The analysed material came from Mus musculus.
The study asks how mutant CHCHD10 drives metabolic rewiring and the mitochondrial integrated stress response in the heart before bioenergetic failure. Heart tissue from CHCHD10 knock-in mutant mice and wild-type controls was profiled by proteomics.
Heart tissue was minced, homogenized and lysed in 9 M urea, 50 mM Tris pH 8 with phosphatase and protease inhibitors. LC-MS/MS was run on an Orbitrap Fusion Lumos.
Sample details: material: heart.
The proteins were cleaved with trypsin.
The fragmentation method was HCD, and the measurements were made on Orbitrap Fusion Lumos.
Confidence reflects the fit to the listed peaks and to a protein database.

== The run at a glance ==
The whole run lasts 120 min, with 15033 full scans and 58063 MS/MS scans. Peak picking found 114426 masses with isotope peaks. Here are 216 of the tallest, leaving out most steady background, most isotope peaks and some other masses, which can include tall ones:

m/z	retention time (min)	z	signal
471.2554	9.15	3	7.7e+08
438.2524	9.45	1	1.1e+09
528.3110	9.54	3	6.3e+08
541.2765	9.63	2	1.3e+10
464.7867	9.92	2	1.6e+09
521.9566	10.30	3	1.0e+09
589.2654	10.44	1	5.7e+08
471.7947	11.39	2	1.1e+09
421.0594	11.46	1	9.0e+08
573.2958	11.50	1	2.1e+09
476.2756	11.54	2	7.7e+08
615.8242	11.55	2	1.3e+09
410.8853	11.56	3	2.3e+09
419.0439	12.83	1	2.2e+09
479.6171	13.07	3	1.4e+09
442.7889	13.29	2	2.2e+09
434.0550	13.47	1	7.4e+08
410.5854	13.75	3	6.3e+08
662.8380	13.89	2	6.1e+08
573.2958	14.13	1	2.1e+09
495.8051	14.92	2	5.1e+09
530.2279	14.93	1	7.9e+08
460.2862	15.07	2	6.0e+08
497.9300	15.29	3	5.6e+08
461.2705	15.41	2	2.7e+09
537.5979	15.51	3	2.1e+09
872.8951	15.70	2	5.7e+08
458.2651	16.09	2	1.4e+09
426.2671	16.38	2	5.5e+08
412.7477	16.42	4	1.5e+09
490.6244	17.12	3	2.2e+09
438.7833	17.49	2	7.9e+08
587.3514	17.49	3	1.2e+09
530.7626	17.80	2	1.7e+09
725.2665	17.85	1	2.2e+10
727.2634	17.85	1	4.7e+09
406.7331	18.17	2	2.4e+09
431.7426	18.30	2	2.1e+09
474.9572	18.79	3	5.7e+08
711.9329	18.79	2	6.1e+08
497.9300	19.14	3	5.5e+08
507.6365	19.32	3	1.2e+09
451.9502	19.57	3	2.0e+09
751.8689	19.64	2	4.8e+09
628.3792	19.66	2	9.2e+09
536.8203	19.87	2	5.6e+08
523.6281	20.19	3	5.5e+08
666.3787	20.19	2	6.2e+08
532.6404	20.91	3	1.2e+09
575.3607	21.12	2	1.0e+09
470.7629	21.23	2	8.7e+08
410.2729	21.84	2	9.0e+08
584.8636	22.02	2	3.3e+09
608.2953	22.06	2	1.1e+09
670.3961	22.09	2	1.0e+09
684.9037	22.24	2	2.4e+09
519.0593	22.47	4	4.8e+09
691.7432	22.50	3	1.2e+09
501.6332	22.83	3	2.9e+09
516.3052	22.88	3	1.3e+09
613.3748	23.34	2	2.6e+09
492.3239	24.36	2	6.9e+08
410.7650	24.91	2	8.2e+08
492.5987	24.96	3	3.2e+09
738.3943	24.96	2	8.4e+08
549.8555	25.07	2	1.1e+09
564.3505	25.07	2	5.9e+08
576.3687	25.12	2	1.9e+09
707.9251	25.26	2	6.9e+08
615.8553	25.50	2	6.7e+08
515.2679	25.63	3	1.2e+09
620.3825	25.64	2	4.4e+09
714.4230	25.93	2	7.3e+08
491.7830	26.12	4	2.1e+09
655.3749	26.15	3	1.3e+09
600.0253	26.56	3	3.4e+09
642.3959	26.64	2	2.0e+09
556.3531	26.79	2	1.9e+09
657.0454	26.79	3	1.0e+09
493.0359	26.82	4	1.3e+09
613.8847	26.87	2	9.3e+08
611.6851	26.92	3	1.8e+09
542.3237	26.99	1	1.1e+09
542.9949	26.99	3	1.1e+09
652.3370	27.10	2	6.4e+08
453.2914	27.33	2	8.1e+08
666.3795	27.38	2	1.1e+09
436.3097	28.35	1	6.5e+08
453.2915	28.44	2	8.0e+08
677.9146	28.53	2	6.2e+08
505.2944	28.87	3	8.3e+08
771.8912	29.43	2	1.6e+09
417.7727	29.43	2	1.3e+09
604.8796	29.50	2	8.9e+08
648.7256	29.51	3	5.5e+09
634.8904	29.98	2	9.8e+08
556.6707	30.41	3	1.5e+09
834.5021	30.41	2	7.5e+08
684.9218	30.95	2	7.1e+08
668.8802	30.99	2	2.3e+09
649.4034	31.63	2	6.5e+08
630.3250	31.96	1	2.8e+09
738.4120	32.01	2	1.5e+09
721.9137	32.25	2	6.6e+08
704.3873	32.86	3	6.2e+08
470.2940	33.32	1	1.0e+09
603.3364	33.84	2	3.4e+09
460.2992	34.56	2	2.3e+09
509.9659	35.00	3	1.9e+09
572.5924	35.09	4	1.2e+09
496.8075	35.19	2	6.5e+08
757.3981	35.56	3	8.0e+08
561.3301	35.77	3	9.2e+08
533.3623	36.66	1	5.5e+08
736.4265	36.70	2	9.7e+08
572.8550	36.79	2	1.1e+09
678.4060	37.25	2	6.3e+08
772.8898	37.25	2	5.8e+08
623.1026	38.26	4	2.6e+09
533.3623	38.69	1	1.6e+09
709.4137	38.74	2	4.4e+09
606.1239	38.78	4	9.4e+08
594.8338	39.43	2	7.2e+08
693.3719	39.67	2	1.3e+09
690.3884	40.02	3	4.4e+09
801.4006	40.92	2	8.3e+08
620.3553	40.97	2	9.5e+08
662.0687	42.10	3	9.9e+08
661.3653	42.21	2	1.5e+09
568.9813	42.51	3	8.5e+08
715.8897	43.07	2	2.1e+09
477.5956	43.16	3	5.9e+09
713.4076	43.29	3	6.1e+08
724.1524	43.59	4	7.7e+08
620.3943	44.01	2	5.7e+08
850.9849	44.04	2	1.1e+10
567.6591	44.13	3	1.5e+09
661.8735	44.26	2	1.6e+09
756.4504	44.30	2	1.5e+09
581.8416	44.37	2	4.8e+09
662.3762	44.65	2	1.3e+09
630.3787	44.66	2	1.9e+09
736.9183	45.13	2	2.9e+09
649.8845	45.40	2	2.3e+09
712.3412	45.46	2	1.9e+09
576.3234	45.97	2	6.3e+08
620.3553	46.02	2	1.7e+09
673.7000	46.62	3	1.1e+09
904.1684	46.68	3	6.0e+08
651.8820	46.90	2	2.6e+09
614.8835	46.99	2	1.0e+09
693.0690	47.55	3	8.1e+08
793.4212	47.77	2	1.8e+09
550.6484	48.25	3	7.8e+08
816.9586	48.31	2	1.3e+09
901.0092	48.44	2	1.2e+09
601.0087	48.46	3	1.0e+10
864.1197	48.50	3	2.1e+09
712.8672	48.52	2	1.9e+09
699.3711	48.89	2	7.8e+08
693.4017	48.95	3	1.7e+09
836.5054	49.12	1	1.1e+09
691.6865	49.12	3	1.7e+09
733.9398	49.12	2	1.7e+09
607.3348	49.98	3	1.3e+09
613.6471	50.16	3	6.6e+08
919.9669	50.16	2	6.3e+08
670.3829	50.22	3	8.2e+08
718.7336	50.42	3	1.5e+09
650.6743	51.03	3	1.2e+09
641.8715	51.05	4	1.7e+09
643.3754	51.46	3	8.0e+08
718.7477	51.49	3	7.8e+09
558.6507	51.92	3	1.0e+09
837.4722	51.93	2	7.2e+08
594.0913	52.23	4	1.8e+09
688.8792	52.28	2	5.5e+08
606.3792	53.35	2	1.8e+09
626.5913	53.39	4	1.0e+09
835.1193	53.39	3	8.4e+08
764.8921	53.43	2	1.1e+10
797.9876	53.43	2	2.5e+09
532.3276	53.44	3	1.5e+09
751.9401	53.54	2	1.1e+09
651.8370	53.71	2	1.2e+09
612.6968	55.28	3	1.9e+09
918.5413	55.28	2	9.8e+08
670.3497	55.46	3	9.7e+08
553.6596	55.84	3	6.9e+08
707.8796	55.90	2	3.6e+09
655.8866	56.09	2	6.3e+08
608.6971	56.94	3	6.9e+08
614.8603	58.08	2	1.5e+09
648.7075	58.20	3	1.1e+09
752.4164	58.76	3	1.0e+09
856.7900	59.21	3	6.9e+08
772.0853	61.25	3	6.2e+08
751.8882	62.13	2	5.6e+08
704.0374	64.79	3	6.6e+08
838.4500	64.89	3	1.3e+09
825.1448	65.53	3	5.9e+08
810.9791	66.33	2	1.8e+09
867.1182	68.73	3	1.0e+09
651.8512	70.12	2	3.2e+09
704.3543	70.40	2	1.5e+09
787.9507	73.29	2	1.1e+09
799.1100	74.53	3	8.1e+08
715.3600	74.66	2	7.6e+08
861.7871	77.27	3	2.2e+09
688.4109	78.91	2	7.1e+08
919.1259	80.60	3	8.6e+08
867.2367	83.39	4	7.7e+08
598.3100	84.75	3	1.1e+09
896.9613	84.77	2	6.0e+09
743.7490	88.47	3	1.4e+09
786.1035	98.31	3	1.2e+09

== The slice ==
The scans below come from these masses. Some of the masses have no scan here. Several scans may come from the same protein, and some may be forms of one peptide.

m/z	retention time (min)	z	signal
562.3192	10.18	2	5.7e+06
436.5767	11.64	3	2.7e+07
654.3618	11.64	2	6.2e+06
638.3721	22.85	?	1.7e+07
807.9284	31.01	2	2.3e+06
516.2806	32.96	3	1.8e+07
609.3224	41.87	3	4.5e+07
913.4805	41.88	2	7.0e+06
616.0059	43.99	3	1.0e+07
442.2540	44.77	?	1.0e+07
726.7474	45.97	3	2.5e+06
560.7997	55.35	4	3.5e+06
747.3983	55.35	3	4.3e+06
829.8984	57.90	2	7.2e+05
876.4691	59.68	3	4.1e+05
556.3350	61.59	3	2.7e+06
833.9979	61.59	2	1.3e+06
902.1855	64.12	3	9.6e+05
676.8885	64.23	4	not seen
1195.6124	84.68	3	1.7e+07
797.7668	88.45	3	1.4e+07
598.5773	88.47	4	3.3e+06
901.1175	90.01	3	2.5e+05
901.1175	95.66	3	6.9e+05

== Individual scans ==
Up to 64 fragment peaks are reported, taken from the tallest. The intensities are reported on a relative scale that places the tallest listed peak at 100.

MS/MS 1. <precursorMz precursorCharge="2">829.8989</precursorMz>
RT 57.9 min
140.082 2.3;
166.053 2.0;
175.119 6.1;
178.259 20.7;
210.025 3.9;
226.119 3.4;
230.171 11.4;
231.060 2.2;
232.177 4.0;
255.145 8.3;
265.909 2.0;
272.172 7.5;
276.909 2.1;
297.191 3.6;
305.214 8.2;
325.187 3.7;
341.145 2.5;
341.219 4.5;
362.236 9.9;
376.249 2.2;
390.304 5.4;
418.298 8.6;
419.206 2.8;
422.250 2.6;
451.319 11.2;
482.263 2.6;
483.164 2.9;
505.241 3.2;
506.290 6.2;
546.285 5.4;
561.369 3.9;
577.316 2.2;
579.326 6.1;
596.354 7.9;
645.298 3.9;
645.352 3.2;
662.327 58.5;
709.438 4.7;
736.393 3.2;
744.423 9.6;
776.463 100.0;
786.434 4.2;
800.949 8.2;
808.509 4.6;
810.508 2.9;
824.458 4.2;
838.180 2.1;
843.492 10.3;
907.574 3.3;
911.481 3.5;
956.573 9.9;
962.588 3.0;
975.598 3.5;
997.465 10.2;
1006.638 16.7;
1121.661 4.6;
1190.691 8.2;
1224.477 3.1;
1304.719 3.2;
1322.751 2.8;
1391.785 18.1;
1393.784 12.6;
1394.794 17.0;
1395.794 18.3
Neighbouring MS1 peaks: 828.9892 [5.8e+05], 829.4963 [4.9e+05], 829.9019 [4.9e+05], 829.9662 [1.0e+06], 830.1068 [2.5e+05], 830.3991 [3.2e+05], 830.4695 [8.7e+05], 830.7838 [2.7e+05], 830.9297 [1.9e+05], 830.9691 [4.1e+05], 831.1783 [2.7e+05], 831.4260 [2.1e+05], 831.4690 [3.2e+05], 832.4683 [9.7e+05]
Interpretation: no peptide assigned

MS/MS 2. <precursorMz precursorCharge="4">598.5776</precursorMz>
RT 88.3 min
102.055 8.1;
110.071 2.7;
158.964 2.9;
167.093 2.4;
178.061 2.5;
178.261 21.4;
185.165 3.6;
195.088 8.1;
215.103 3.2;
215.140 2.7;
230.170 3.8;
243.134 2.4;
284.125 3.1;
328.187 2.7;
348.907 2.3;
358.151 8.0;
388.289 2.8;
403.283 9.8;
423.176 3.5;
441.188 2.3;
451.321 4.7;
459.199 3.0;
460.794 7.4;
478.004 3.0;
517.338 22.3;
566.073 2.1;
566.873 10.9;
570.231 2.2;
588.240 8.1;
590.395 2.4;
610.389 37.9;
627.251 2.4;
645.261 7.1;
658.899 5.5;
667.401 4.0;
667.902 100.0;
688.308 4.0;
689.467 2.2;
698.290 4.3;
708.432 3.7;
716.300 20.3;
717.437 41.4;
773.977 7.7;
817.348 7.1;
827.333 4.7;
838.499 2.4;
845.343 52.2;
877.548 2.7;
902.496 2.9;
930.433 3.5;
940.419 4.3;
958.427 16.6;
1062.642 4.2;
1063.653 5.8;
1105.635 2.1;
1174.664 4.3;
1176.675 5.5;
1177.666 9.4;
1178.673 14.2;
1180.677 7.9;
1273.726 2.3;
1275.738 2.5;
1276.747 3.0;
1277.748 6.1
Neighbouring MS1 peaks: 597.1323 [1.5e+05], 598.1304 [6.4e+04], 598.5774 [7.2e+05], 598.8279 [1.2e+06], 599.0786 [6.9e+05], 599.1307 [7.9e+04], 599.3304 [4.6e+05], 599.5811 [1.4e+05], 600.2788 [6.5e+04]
Interpretation: GHYTEGAELVDSVLDVVRK[TMTpro] (high)
Identified fragments:
m/z 667.902: y9++
m/z 845.343: b8
m/z 717.437: y10++
m/z 610.389: y8++
m/z 517.338: y6++
m/z 716.300: b7
m/z 958.427: b9
m/z 566.873: y7++
m/z 403.283: y4++
m/z 588.240: b5
m/z 102.055: E immonium
m/z 195.088: b2
m/z 358.151: b3
m/z 773.977: y11++
m/z 460.794: y5++
m/z 817.348: a8
m/z 645.261: b6
m/z 658.899: y9-H2O++
m/z 451.321: y1
m/z 827.333: b8-H2O
m/z 698.290: b7-H2O
m/z 940.419: b9-H2O
m/z 688.308: a7
m/z 708.432: y10-H2O++
m/z 423.176: b8++
m/z 930.433: a9
m/z 215.103: internal VD
m/z 459.199: b4
m/z 215.140: internal EL-CO
m/z 110.071: H immonium
m/z 328.187: internal LVD
m/z 590.395: y2-NH3
m/z 627.251: b6-H2O
m/z 838.499: y12++
m/z 243.134: internal EL
m/z 167.093: a2
m/z 441.188: b4-H2O
m/z 689.467: y3-NH3
m/z 570.231: b5-H2O

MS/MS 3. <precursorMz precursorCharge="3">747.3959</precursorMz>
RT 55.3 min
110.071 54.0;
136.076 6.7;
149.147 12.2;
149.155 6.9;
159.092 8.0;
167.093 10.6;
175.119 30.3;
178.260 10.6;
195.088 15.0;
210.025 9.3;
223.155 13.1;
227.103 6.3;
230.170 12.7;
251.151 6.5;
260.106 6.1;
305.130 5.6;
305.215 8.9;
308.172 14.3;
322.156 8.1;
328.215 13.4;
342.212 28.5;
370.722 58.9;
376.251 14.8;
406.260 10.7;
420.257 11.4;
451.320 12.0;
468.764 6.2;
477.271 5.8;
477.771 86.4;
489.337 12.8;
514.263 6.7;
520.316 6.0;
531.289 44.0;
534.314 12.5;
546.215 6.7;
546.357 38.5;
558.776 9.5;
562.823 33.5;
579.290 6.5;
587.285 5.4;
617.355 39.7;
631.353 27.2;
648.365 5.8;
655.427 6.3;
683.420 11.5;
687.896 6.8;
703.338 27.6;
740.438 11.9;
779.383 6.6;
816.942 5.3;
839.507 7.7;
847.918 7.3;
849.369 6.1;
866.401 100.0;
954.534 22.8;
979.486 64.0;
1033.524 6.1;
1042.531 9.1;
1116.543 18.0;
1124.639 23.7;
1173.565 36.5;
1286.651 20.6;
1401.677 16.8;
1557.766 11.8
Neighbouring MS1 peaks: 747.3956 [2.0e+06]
Interpretation: [TMTpro]-ALGHGVDLGHIYGDNLER (high)
Identified fragments:
m/z 866.401: y7
m/z 477.771: b7++
m/z 979.486: y8
m/z 370.722: b5++
m/z 110.071: H immonium
m/z 531.289: y4
m/z 546.357: b3
m/z 1173.565: y10
m/z 562.823: b9++
m/z 175.119: y1
m/z 342.212: b4++
m/z 703.338: y6
m/z 631.353: b10++
m/z 1124.639: b9
m/z 954.534: b7
m/z 1286.651: y11
m/z 1116.543: y9
m/z 1401.677: y12
m/z 195.088: internal GH
m/z 376.251: b1
m/z 308.172: internal LGH
m/z 223.155: internal HI-CO
m/z 489.337: b2
m/z 534.314: b8++
m/z 740.438: b5
m/z 1557.766: y14
m/z 683.420: b4
m/z 420.257: b6++
m/z 167.093: internal GH-CO
m/z 558.776: y9++
m/z 305.215: intact tag
m/z 839.507: b6
m/z 847.918: y15++
m/z 687.896: b11++
m/z 136.076: Y immonium
m/z 514.263: y4-NH3
m/z 779.383: y14++
m/z 251.151: internal HI
m/z 468.764: b7-H2O++
m/z 849.369: y7-NH3
m/z 587.285: y10++

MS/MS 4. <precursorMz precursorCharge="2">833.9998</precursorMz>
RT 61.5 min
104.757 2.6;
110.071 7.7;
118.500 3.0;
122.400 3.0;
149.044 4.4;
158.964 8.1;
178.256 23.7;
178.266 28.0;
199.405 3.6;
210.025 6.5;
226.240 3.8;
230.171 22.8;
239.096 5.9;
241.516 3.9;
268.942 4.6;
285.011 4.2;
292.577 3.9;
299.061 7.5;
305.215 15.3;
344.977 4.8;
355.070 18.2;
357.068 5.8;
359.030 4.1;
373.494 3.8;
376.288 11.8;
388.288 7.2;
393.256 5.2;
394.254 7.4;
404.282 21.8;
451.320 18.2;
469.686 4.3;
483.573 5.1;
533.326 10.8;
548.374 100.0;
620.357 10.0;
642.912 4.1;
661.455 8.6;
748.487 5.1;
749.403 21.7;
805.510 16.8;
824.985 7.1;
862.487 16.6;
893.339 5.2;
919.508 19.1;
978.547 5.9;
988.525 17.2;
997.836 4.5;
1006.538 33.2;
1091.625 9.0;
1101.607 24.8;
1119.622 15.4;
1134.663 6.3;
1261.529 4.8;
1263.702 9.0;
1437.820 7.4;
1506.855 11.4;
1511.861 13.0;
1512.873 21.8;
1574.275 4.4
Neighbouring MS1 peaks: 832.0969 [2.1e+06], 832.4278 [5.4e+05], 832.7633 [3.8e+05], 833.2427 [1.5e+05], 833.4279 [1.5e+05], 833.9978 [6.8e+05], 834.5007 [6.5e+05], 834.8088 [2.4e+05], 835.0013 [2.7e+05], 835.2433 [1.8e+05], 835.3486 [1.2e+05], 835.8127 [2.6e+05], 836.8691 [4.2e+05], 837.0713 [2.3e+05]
Interpretation: [TMTpro]-VESELGSLPK[TMTpro] (high)
Identified fragments:
m/z 548.374: y2
m/z 1006.538: b7
m/z 1101.607: b8-H2O
m/z 404.282: b1
m/z 749.403: b4
m/z 919.508: b6
m/z 451.320: y1
m/z 988.525: b7-H2O
m/z 805.510: y5
m/z 862.487: b5
m/z 1119.622: b8
m/z 305.215: intact tag
m/z 376.288: a1
m/z 533.326: b2
m/z 620.357: b3
m/z 1091.625: a8
m/z 1263.702: y9
m/z 661.455: y3
m/z 394.254: y5-H2O++
m/z 824.985: prec-H2O++
m/z 1134.663: y8
m/z 978.547: a7
m/z 748.487: y4

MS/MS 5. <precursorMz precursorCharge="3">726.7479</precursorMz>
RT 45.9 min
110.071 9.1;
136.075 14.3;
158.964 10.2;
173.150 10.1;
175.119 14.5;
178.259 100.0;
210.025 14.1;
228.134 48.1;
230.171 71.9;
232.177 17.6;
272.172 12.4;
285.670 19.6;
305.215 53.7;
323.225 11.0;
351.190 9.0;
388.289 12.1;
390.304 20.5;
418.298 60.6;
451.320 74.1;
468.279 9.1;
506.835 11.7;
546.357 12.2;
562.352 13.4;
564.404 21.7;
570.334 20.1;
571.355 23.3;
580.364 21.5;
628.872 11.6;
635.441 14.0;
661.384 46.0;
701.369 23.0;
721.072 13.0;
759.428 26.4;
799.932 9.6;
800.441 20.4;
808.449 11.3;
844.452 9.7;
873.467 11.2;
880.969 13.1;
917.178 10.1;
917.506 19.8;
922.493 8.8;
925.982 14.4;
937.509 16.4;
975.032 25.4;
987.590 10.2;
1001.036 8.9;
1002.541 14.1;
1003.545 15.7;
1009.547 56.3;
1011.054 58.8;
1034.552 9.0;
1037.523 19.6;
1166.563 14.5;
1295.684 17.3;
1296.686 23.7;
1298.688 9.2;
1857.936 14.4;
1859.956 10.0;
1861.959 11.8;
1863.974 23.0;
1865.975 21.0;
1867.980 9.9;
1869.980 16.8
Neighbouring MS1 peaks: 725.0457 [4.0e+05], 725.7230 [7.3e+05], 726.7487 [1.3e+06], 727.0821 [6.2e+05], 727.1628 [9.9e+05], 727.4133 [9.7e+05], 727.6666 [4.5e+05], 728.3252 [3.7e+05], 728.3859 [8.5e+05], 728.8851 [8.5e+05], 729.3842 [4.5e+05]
Interpretation: [TMTpro]-IQDFNDEK[TMTpro]EK[TMTpro] (high)
Identified fragments:
m/z 451.320: y1
m/z 418.298: b1
m/z 305.215: intact tag
m/z 661.384: b3
m/z 759.428: y7++
m/z 571.355: y4++
m/z 580.364: y2
m/z 390.304: a1
m/z 1037.523: b6
m/z 1166.563: b7
m/z 562.352: y2-H2O
m/z 880.969: y9++
m/z 721.072: prec-NH3+++
m/z 546.357: b2
m/z 506.835: y3++
m/z 628.872: y5++
m/z 808.449: b4
m/z 799.932: b8++
m/z 922.493: b5

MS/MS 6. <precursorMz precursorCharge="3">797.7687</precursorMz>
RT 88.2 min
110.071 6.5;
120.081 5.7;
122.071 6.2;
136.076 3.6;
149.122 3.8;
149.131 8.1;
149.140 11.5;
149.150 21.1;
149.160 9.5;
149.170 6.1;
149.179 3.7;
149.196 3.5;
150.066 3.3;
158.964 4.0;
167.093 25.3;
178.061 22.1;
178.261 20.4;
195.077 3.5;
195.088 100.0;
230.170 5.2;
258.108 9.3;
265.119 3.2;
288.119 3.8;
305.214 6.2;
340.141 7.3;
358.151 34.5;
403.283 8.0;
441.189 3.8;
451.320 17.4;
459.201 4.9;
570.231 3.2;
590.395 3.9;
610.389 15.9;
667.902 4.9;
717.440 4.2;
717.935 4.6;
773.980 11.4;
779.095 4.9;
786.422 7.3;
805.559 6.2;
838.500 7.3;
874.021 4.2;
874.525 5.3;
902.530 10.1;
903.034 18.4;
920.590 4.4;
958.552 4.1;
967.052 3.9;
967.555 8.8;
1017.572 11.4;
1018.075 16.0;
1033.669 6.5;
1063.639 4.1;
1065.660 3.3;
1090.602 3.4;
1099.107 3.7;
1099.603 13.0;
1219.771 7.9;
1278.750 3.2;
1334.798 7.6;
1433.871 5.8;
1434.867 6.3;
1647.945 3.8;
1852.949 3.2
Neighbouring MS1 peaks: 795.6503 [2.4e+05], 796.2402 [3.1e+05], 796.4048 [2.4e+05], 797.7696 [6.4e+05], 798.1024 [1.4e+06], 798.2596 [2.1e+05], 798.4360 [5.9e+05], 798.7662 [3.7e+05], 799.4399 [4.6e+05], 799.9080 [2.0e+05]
Same neutral mass as scan 2, in a different charge state and at about the same time. Shared peaks include that scan's b4, y1, y4++, y8++, y9++, y10++, y11++ and y12++.
Interpretation: GHYTEGAELVDSVLDVVRK[TMTpro] (high)
Identified fragments:
m/z 195.088: b2
m/z 358.151: b3
m/z 167.093: a2
m/z 903.034: y14++ isotope
m/z 451.320: y1
m/z 1018.075: y16++ isotope
m/z 610.389: y8++
m/z 773.980: y11++
m/z 1017.572: y16++
m/z 902.530: y14++
m/z 258.108: internal EGA
m/z 967.555: y15++ isotope
m/z 403.283: y4++
m/z 1219.771: y8
m/z 1334.798: y9
m/z 340.141: b3-H2O
m/z 838.500: y12++
m/z 1033.669: y6
m/z 110.071: H immonium
m/z 1434.867: y10 isotope
m/z 305.214: intact tag
m/z 805.559: y4
m/z 1433.871: y10
m/z 874.525: y13++ isotope
m/z 459.201: b4
m/z 667.902: y9++
m/z 717.935: y10++ isotope
m/z 920.590: y5
m/z 874.021: y13++
m/z 717.440: y10++
m/z 967.052: y15++
m/z 590.395: y2-NH3
m/z 441.189: b4-H2O
m/z 288.119: internal TEG
m/z 1099.107: y17++
m/z 136.076: Y immonium
m/z 1090.602: y17-NH3++
m/z 265.119: internal YT
m/z 570.231: b5-H2O

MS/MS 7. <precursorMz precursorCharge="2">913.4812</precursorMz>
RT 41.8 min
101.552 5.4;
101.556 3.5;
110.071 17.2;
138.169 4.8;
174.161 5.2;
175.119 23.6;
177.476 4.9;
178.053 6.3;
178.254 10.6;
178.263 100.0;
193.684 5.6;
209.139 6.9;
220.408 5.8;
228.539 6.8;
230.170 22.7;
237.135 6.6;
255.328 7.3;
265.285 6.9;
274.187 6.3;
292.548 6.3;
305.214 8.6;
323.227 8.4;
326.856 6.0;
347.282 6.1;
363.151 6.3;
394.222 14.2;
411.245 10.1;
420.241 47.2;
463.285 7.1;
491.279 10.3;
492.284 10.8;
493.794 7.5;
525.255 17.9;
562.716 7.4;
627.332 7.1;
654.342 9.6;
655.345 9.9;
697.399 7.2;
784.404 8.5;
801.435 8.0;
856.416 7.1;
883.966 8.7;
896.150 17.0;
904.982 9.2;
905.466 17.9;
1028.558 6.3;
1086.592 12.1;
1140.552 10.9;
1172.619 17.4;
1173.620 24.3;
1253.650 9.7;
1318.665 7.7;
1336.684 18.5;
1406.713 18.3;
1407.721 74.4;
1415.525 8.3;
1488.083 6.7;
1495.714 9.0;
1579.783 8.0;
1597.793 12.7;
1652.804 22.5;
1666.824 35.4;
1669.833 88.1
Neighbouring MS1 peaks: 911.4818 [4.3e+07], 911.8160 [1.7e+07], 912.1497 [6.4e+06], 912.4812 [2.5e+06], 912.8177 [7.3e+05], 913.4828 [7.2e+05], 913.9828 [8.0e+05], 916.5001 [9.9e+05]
Interpretation: [TMTpro]-DAYSGGAVNLYHVR (high)
Identified fragments:
m/z 420.241: b1
m/z 1173.620: y11 isotope
m/z 175.119: y1
m/z 1406.713: y13
m/z 1172.619: y11
m/z 110.071: H immonium
m/z 394.222: y3-NH3
m/z 491.279: b2
m/z 411.245: y3
m/z 654.342: b3
m/z 305.214: intact tag
m/z 784.404: y6-NH3
m/z 801.435: y6
m/z 1318.665: y12-NH3
m/z 463.285: a2
m/z 1028.558: y9
m/z 274.187: y2

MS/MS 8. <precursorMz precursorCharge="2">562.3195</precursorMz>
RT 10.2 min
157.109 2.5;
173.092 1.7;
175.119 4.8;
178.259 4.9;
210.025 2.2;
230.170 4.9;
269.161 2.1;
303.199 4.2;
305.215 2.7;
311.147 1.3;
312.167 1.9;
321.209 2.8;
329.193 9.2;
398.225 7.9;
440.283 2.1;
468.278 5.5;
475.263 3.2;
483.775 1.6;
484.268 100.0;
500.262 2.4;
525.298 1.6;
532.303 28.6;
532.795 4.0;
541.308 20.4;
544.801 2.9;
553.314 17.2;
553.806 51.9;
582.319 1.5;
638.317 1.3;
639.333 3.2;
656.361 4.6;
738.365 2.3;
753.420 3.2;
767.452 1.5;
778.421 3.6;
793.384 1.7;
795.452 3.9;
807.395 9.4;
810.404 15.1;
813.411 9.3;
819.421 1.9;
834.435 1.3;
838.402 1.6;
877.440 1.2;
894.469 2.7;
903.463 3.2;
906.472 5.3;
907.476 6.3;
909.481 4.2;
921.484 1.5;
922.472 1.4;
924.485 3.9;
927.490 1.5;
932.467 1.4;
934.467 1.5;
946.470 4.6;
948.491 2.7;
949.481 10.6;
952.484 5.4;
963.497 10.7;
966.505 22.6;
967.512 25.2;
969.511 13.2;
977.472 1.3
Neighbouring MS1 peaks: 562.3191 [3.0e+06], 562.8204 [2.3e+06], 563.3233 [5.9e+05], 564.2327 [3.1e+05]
Interpretation: [TMTpro]-YGGGRPGR (low)
Identified fragments:
m/z 553.806: prec-NH3++
m/z 553.314: prec-H2O++
m/z 329.193: y3
m/z 398.225: b5++
m/z 468.278: b1
m/z 175.119: y1
m/z 656.361: y7
m/z 795.452: b5
m/z 778.421: b5-NH3
m/z 475.263: b7++
m/z 305.215: intact tag
m/z 157.109: y1-H2O
m/z 440.283: a1
m/z 312.167: y3-NH3
m/z 525.298: b2
m/z 582.319: b3
m/z 767.452: a5

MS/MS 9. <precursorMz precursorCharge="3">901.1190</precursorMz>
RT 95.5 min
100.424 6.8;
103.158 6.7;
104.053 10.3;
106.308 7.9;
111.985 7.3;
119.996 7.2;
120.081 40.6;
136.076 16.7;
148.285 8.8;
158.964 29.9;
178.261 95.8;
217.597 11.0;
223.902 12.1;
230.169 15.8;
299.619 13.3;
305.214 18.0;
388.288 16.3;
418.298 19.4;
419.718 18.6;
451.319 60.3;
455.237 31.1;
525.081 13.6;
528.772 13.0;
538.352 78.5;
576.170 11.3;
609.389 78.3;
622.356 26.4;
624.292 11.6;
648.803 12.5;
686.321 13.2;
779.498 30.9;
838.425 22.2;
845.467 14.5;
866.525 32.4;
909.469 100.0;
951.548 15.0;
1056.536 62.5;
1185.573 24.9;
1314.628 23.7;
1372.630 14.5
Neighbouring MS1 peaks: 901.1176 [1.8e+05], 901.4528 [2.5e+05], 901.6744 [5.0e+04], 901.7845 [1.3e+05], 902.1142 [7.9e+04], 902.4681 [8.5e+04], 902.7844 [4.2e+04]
Interpretation: [TMTpro]-LGM[Oxidation]TDAFEEGMADFSGIASK[TMTpro] (high)
Identified fragments:
m/z 909.469: b6
m/z 538.352: y2
m/z 609.389: y3
m/z 1056.536: b7
m/z 451.319: y1
m/z 120.081: F immonium
m/z 866.525: y6
m/z 779.498: y5
m/z 622.356: b3
m/z 1185.573: b8
m/z 1314.628: b9
m/z 838.425: b5
m/z 418.298: b1
m/z 305.214: intact tag
m/z 845.467: b6-CH4SO
m/z 104.053: M immonium

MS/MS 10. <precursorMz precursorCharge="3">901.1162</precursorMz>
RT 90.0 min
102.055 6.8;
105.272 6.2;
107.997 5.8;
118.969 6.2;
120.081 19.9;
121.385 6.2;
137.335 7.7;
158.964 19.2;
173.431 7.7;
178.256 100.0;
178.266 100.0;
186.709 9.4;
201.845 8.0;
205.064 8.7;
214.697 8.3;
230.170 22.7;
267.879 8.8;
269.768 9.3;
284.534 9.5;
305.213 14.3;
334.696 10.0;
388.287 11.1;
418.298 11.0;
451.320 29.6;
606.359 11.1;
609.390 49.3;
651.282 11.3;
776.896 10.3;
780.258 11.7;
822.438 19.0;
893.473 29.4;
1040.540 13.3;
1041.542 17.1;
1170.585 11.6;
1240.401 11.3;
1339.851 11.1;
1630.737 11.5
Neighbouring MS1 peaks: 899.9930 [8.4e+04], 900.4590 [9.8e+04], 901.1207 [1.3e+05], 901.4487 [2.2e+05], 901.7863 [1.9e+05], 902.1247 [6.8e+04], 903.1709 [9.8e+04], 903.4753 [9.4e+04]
Same precursor as scan 9, but 6 min earlier. A modification may sit on another residue here, which would move the fragments between the two sites. Recurring here: scan 9's b1, y1 and y3.
Interpretation: [TMTpro]-LGMTDAFEEGM[Oxidation]ADFSGIASK[TMTpro] (fairly high)
Identified fragments:
m/z 609.390: y3
m/z 451.320: y1
m/z 893.473: b6
m/z 120.081: F immonium
m/z 822.438: b5
m/z 1041.542: b7 isotope
m/z 305.213: intact tag
m/z 1040.540: b7
m/z 606.359: b3
m/z 418.298: b1
m/z 102.055: E immonium

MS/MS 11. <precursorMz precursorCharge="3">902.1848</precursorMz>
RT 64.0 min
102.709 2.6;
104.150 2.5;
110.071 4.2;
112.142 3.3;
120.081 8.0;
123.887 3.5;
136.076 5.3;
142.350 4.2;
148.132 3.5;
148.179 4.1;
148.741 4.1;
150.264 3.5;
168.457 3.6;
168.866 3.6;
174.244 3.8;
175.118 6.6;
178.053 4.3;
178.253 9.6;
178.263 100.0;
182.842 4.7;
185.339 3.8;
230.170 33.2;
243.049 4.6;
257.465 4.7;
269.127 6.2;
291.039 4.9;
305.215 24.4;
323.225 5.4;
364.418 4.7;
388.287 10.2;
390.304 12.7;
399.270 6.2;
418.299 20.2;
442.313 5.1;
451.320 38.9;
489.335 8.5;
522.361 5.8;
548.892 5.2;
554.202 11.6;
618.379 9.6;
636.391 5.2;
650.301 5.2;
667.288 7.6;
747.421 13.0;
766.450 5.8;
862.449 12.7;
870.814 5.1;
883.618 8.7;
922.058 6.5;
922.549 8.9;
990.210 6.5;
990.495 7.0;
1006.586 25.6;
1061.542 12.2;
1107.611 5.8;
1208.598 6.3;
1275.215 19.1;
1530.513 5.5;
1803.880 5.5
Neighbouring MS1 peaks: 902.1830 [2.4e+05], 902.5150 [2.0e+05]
Interpretation: [TMTpro]-IAEEN[Deamidated]GAAFAGGTDLVK[TMTpro]K[TMTpro] (high)
Identified fragments:
m/z 451.320: y1
m/z 305.215: intact tag
m/z 418.299: b1
m/z 747.421: b4
m/z 390.304: a1
m/z 862.449: b5
m/z 1061.542: b8
m/z 618.379: b3
m/z 883.618: y2
m/z 489.335: b2
m/z 120.081: F immonium
m/z 990.495: b7
m/z 922.058: y13++
m/z 1208.598: b9
m/z 442.313: y2++

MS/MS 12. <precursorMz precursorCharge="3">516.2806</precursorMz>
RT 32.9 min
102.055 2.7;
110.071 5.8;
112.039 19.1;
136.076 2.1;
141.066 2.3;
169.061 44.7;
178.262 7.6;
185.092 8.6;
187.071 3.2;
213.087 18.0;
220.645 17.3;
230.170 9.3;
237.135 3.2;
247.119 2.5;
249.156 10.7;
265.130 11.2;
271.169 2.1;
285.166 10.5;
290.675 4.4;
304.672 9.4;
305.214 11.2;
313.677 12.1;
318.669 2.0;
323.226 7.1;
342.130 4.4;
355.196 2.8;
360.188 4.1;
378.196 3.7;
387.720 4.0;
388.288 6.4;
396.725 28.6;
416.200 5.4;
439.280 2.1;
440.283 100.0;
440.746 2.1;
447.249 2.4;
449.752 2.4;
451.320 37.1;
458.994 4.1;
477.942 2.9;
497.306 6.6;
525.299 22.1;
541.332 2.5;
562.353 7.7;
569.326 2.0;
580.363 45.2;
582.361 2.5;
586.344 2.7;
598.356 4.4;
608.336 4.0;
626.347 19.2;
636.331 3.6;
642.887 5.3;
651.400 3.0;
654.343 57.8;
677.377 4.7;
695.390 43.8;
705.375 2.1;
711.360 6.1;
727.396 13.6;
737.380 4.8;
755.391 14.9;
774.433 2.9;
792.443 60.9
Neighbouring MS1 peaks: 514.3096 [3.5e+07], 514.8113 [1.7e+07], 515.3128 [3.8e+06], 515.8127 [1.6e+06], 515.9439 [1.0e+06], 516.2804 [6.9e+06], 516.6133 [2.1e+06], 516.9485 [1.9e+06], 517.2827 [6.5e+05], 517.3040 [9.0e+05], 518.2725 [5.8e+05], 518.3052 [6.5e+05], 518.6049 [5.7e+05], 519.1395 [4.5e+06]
Interpretation: [TMTpro]-M[Oxidation]TTTEDPK[TMTpro] (medium)
Identified fragments:
m/z 792.443: y4
m/z 654.343: b3
m/z 451.320: y1
m/z 396.725: y4++
m/z 525.299: a2
m/z 626.347: a3
m/z 755.391: b4
m/z 727.396: a4
m/z 305.214: intact tag
m/z 737.380: b4-H2O
m/z 342.130: internal EDP
m/z 387.720: y4-H2O++
m/z 636.331: b3-H2O
m/z 774.433: y4-H2O
m/z 102.055: E immonium
m/z 447.249: y5++

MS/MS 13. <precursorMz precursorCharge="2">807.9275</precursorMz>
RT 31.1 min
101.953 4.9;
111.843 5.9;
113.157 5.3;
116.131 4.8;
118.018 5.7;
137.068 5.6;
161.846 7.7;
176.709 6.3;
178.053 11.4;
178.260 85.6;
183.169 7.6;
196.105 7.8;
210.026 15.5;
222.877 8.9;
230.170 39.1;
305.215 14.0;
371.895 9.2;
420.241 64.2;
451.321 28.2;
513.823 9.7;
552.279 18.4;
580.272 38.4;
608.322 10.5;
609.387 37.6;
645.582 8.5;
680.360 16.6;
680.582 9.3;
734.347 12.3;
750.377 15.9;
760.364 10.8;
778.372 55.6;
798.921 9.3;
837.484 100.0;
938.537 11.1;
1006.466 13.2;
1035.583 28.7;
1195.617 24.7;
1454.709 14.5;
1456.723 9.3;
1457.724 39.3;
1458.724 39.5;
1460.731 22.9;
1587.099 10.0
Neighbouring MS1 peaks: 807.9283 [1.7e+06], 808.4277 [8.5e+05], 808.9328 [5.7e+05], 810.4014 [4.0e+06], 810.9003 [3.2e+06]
Interpretation: [TMTpro]-DC[Carbamidomethyl]PTPMGTK[TMTpro] (high)
Identified fragments:
m/z 837.484: y5
m/z 420.241: b1
m/z 778.372: b4
m/z 580.272: b2
m/z 609.387: y3
m/z 1035.583: y7
m/z 451.321: y1
m/z 1195.617: y8
m/z 552.279: a2
m/z 750.377: a4
m/z 305.215: intact tag
m/z 1006.466: b6
m/z 938.537: y6
m/z 760.364: b4-H2O
m/z 798.921: prec-H2O++

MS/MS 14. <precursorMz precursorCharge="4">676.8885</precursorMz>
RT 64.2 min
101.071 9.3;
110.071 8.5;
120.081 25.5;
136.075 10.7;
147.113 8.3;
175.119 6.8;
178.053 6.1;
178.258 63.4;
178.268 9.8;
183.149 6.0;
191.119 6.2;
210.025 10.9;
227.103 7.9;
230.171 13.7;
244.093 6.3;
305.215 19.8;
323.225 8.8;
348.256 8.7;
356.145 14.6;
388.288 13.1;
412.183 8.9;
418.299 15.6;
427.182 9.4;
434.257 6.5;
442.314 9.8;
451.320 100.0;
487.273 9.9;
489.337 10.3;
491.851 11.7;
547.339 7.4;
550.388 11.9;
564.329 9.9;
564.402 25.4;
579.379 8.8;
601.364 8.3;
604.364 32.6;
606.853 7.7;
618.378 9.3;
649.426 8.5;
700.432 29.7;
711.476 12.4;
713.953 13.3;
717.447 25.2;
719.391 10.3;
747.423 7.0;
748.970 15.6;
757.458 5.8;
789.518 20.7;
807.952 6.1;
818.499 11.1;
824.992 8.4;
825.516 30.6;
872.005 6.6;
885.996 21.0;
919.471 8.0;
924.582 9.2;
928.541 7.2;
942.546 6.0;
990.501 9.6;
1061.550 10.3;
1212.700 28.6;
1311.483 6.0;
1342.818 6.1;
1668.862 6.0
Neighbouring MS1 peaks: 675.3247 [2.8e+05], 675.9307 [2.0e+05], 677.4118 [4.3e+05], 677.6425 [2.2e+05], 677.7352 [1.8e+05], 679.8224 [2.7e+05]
The same neutral mass as scan 11, in a different charge state and at about the same time. The peaks in common include scan 11's b1, b2, b3, b4, b7, b8, y1 and y2++.
Interpretation: [TMTpro]-IAEEN[Deamidated]GAAFAGGTDLVK[TMTpro]K[TMTpro] (fairly high)
Identified fragments:
m/z 451.320: y1
m/z 120.081: F immonium
m/z 305.215: intact tag
m/z 418.299: b1
m/z 748.970: y9++
m/z 491.851: y3++
m/z 489.337: b2
m/z 1061.550: b8
m/z 442.314: y2++
m/z 990.501: b7
m/z 618.378: b3
m/z 919.471: b6
m/z 747.423: b4
m/z 244.093: internal N[Deamidated]GA

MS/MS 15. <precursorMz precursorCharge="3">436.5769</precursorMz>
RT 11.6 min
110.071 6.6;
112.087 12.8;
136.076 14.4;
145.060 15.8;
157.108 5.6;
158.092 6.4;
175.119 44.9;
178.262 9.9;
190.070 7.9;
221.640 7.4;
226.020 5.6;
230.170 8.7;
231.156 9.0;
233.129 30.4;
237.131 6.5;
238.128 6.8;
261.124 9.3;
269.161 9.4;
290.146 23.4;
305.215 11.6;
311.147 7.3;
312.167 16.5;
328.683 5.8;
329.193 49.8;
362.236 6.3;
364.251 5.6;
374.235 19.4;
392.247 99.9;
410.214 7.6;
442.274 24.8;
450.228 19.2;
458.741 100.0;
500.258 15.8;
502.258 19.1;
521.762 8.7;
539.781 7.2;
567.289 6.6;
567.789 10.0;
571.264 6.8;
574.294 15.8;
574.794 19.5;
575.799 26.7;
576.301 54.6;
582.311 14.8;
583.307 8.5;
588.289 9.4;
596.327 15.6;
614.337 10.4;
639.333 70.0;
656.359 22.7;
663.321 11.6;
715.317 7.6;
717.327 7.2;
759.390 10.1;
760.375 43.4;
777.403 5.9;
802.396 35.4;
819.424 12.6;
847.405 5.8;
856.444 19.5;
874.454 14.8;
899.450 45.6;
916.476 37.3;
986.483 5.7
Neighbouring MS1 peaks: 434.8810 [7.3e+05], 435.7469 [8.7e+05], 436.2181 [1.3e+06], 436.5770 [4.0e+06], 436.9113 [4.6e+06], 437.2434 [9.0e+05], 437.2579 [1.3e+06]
Interpretation: [TMTpro]-SPYGGGRPGR (high)
Identified fragments:
m/z 458.741: y9++
m/z 392.247: b1
m/z 639.333: y7-NH3
m/z 329.193: y3
m/z 899.450: y9-NH3
m/z 175.119: y1
m/z 916.476: y9
m/z 802.396: y8-NH3
m/z 233.129: internal PY-CO
m/z 656.359: y7
m/z 450.228: y9-NH3++
m/z 312.167: y3-NH3
m/z 582.311: y6-NH3
m/z 136.076: Y immonium
m/z 112.087: R-NH3 immonium
m/z 819.424: y8
m/z 305.215: intact tag
m/z 588.289: internal PYGGGR
m/z 261.124: internal PY
m/z 410.214: y8++
m/z 158.092: y1-NH3
m/z 328.683: y7++
m/z 364.251: a1
m/z 157.108: y1-H2O

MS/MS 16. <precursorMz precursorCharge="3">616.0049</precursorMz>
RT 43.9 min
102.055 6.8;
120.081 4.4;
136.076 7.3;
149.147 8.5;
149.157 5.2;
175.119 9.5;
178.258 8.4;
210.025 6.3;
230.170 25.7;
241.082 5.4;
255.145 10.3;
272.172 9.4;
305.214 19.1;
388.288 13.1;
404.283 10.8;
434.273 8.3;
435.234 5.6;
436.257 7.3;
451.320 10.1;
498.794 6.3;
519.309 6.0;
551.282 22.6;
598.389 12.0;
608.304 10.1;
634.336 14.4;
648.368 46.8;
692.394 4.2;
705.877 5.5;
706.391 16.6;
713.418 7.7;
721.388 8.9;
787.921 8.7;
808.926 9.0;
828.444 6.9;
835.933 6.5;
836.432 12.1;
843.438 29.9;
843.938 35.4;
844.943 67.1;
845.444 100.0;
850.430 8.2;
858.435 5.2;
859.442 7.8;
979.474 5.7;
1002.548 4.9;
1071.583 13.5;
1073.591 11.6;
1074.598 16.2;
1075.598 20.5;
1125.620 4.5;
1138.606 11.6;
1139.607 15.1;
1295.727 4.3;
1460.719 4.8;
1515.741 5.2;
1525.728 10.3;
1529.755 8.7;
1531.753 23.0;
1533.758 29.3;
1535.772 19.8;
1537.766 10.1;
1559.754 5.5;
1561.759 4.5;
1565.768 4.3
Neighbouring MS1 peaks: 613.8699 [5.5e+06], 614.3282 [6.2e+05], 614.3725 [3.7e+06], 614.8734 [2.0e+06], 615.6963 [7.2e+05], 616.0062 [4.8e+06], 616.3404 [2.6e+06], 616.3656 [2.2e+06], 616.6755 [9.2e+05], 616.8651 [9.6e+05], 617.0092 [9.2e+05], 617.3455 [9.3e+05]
Interpretation: [TMTpro]-MDGIEEK[TMTpro]YPR (high)
Identified fragments:
m/z 648.368: y8++
m/z 551.282: b2
m/z 305.214: intact tag
m/z 706.391: b7++
m/z 255.145: y2-NH3
m/z 608.304: b3
m/z 175.119: y1
m/z 272.172: y2
m/z 721.388: b4
m/z 787.921: b8++
m/z 434.273: y4++
m/z 850.430: b5
m/z 136.076: Y immonium
m/z 436.257: b1
m/z 102.055: E immonium
m/z 498.794: y5++
m/z 979.474: b6
m/z 435.234: y3
m/z 705.877: y9++
m/z 1125.620: y6
m/z 1295.727: y8

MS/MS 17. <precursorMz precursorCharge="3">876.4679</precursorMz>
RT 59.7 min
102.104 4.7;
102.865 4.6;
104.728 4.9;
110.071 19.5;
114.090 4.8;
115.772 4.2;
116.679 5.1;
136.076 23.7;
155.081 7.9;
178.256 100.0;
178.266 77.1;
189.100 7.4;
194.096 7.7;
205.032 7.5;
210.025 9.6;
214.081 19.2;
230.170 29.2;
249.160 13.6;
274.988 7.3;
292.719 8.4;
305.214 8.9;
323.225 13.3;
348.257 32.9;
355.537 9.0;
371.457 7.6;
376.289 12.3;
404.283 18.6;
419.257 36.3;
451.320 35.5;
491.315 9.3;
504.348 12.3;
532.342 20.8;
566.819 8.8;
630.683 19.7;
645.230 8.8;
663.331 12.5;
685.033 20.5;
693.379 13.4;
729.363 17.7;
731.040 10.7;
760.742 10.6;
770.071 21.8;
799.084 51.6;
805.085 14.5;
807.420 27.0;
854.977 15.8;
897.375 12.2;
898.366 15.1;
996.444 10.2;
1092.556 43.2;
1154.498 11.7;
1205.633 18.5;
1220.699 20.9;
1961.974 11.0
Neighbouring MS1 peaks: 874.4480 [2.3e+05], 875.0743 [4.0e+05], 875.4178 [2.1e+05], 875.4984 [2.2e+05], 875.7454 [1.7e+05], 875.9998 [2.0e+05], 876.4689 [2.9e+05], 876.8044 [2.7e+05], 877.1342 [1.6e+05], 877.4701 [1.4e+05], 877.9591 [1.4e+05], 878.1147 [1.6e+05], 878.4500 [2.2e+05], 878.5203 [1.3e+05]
Interpretation: [TMTpro]-VSSDNVADLHDK[TMTpro]YSSVSVP (medium)
Identified fragments:
m/z 1092.556: b8
m/z 807.420: b5
m/z 136.076: Y immonium
m/z 110.071: H immonium
m/z 404.283: b1
m/z 1205.633: b9
m/z 729.363: b11++
m/z 693.379: b4
m/z 663.331: b10-NH3++
m/z 376.289: a1
m/z 491.315: b2
m/z 305.214: intact tag

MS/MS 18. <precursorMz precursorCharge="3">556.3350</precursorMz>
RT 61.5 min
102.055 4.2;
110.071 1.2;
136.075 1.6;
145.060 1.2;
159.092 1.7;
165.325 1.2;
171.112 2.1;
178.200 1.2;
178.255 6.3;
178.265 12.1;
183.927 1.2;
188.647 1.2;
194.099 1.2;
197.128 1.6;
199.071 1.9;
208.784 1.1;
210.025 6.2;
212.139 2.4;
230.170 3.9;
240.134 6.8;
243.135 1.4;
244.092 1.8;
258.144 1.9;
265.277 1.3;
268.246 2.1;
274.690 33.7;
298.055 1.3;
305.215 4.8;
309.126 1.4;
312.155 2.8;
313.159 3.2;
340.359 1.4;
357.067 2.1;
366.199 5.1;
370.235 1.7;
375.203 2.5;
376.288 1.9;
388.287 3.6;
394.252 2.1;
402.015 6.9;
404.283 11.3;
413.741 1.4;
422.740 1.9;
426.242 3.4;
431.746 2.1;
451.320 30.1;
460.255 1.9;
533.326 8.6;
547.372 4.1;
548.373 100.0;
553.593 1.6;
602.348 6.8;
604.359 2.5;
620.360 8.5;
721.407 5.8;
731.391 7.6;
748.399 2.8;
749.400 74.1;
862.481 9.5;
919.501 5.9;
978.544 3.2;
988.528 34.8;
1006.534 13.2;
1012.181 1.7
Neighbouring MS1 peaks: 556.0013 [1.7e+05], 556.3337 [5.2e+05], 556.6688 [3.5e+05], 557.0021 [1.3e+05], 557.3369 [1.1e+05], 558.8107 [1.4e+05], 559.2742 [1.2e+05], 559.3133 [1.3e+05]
The same neutral mass as scan 4, in a different charge state and at about the same time. Recurring here: that scan's b2, b3, b4, b5, b6, b7, y1 and y2.
Interpretation: [TMTpro]-VESELGSLPK[TMTpro] (high)
Identified fragments:
m/z 548.373: y2
m/z 749.400: b4
m/z 988.528: b7-H2O
m/z 274.690: y2++
m/z 451.320: y1
m/z 1006.534: b7
m/z 404.283: b1
m/z 862.481: b5
m/z 533.326: b2
m/z 620.360: b3
m/z 731.391: b4-H2O
m/z 240.134: internal LGS-H2O
m/z 602.348: b3-H2O
m/z 919.501: b6
m/z 721.407: a4
m/z 305.215: intact tag
m/z 102.055: E immonium
m/z 978.544: a7
m/z 171.112: internal LG
m/z 394.252: y5-H2O++
m/z 376.288: a1
m/z 258.144: internal LGS
m/z 243.135: internal EL
m/z 145.060: internal GS

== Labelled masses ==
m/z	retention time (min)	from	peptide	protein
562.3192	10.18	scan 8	[TMTpro]-YGGGRPGR (uncertain)	Rps9, if the peptide is right
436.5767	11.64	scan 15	[TMTpro]-SPYGGGRPGR	Rps9
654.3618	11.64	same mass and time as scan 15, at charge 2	[TMTpro]-SPYGGGRPGR	Rps9
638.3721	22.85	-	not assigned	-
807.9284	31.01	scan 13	[TMTpro]-DC[Carbamidomethyl]PTPMGTK[TMTpro]	Ptgs1
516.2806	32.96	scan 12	[TMTpro]-M[Oxidation]TTTEDPK[TMTpro] (uncertain)	Vps13d, if the peptide is right
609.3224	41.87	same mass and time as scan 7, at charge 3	[TMTpro]-DAYSGGAVNLYHVR	Psmb5
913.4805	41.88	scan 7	[TMTpro]-DAYSGGAVNLYHVR	Psmb5
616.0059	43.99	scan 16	[TMTpro]-MDGIEEK[TMTpro]YPR	Fadd
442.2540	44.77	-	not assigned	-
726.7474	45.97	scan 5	[TMTpro]-IQDFNDEK[TMTpro]EK[TMTpro]	Vps13d
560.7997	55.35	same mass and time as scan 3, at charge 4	[TMTpro]-ALGHGVDLGHIYGDNLER	Ptgs1
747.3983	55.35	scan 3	[TMTpro]-ALGHGVDLGHIYGDNLER	Ptgs1
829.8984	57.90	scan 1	not assigned	-
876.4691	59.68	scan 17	[TMTpro]-VSSDNVADLHDK[TMTpro]YSSVSVP (uncertain)	Psmb5, if the peptide is right
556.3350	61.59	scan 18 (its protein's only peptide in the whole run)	[TMTpro]-VESELGSLPK[TMTpro]	Pxmp2 (rests on one peptide)
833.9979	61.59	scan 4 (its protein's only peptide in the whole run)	[TMTpro]-VESELGSLPK[TMTpro]	Pxmp2 (rests on one peptide)
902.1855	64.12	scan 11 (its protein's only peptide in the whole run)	[TMTpro]-IAEEN[Deamidated]GAAFAGGTDLVK[TMTpro]K[TMTpro]	Mrpl1 (rests on one peptide)
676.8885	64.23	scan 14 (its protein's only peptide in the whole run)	[TMTpro]-IAEEN[Deamidated]GAAFAGGTDLVK[TMTpro]K[TMTpro]	Mrpl1 (rests on one peptide)
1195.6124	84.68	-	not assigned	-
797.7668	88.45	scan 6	GHYTEGAELVDSVLDVVRK[TMTpro]	Tubb4b (or a close relative)
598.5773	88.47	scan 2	GHYTEGAELVDSVLDVVRK[TMTpro]	Tubb4b (or a close relative)
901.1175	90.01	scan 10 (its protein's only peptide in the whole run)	[TMTpro]-LGMTDAFEEGM[Oxidation]ADFSGIASK[TMTpro]	Serpinb6b (rests on one peptide)
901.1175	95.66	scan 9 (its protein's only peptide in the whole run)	[TMTpro]-LGM[Oxidation]TDAFEEGMADFSGIASK[TMTpro]	Serpinb6b (rests on one peptide)

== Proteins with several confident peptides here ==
- Scans 3 and 13: 2 peptides of Prostaglandin G/H synthase 1 (Ptgs1, P22437). These scans cover residues 160-168 and 225-242 of its 602 residues.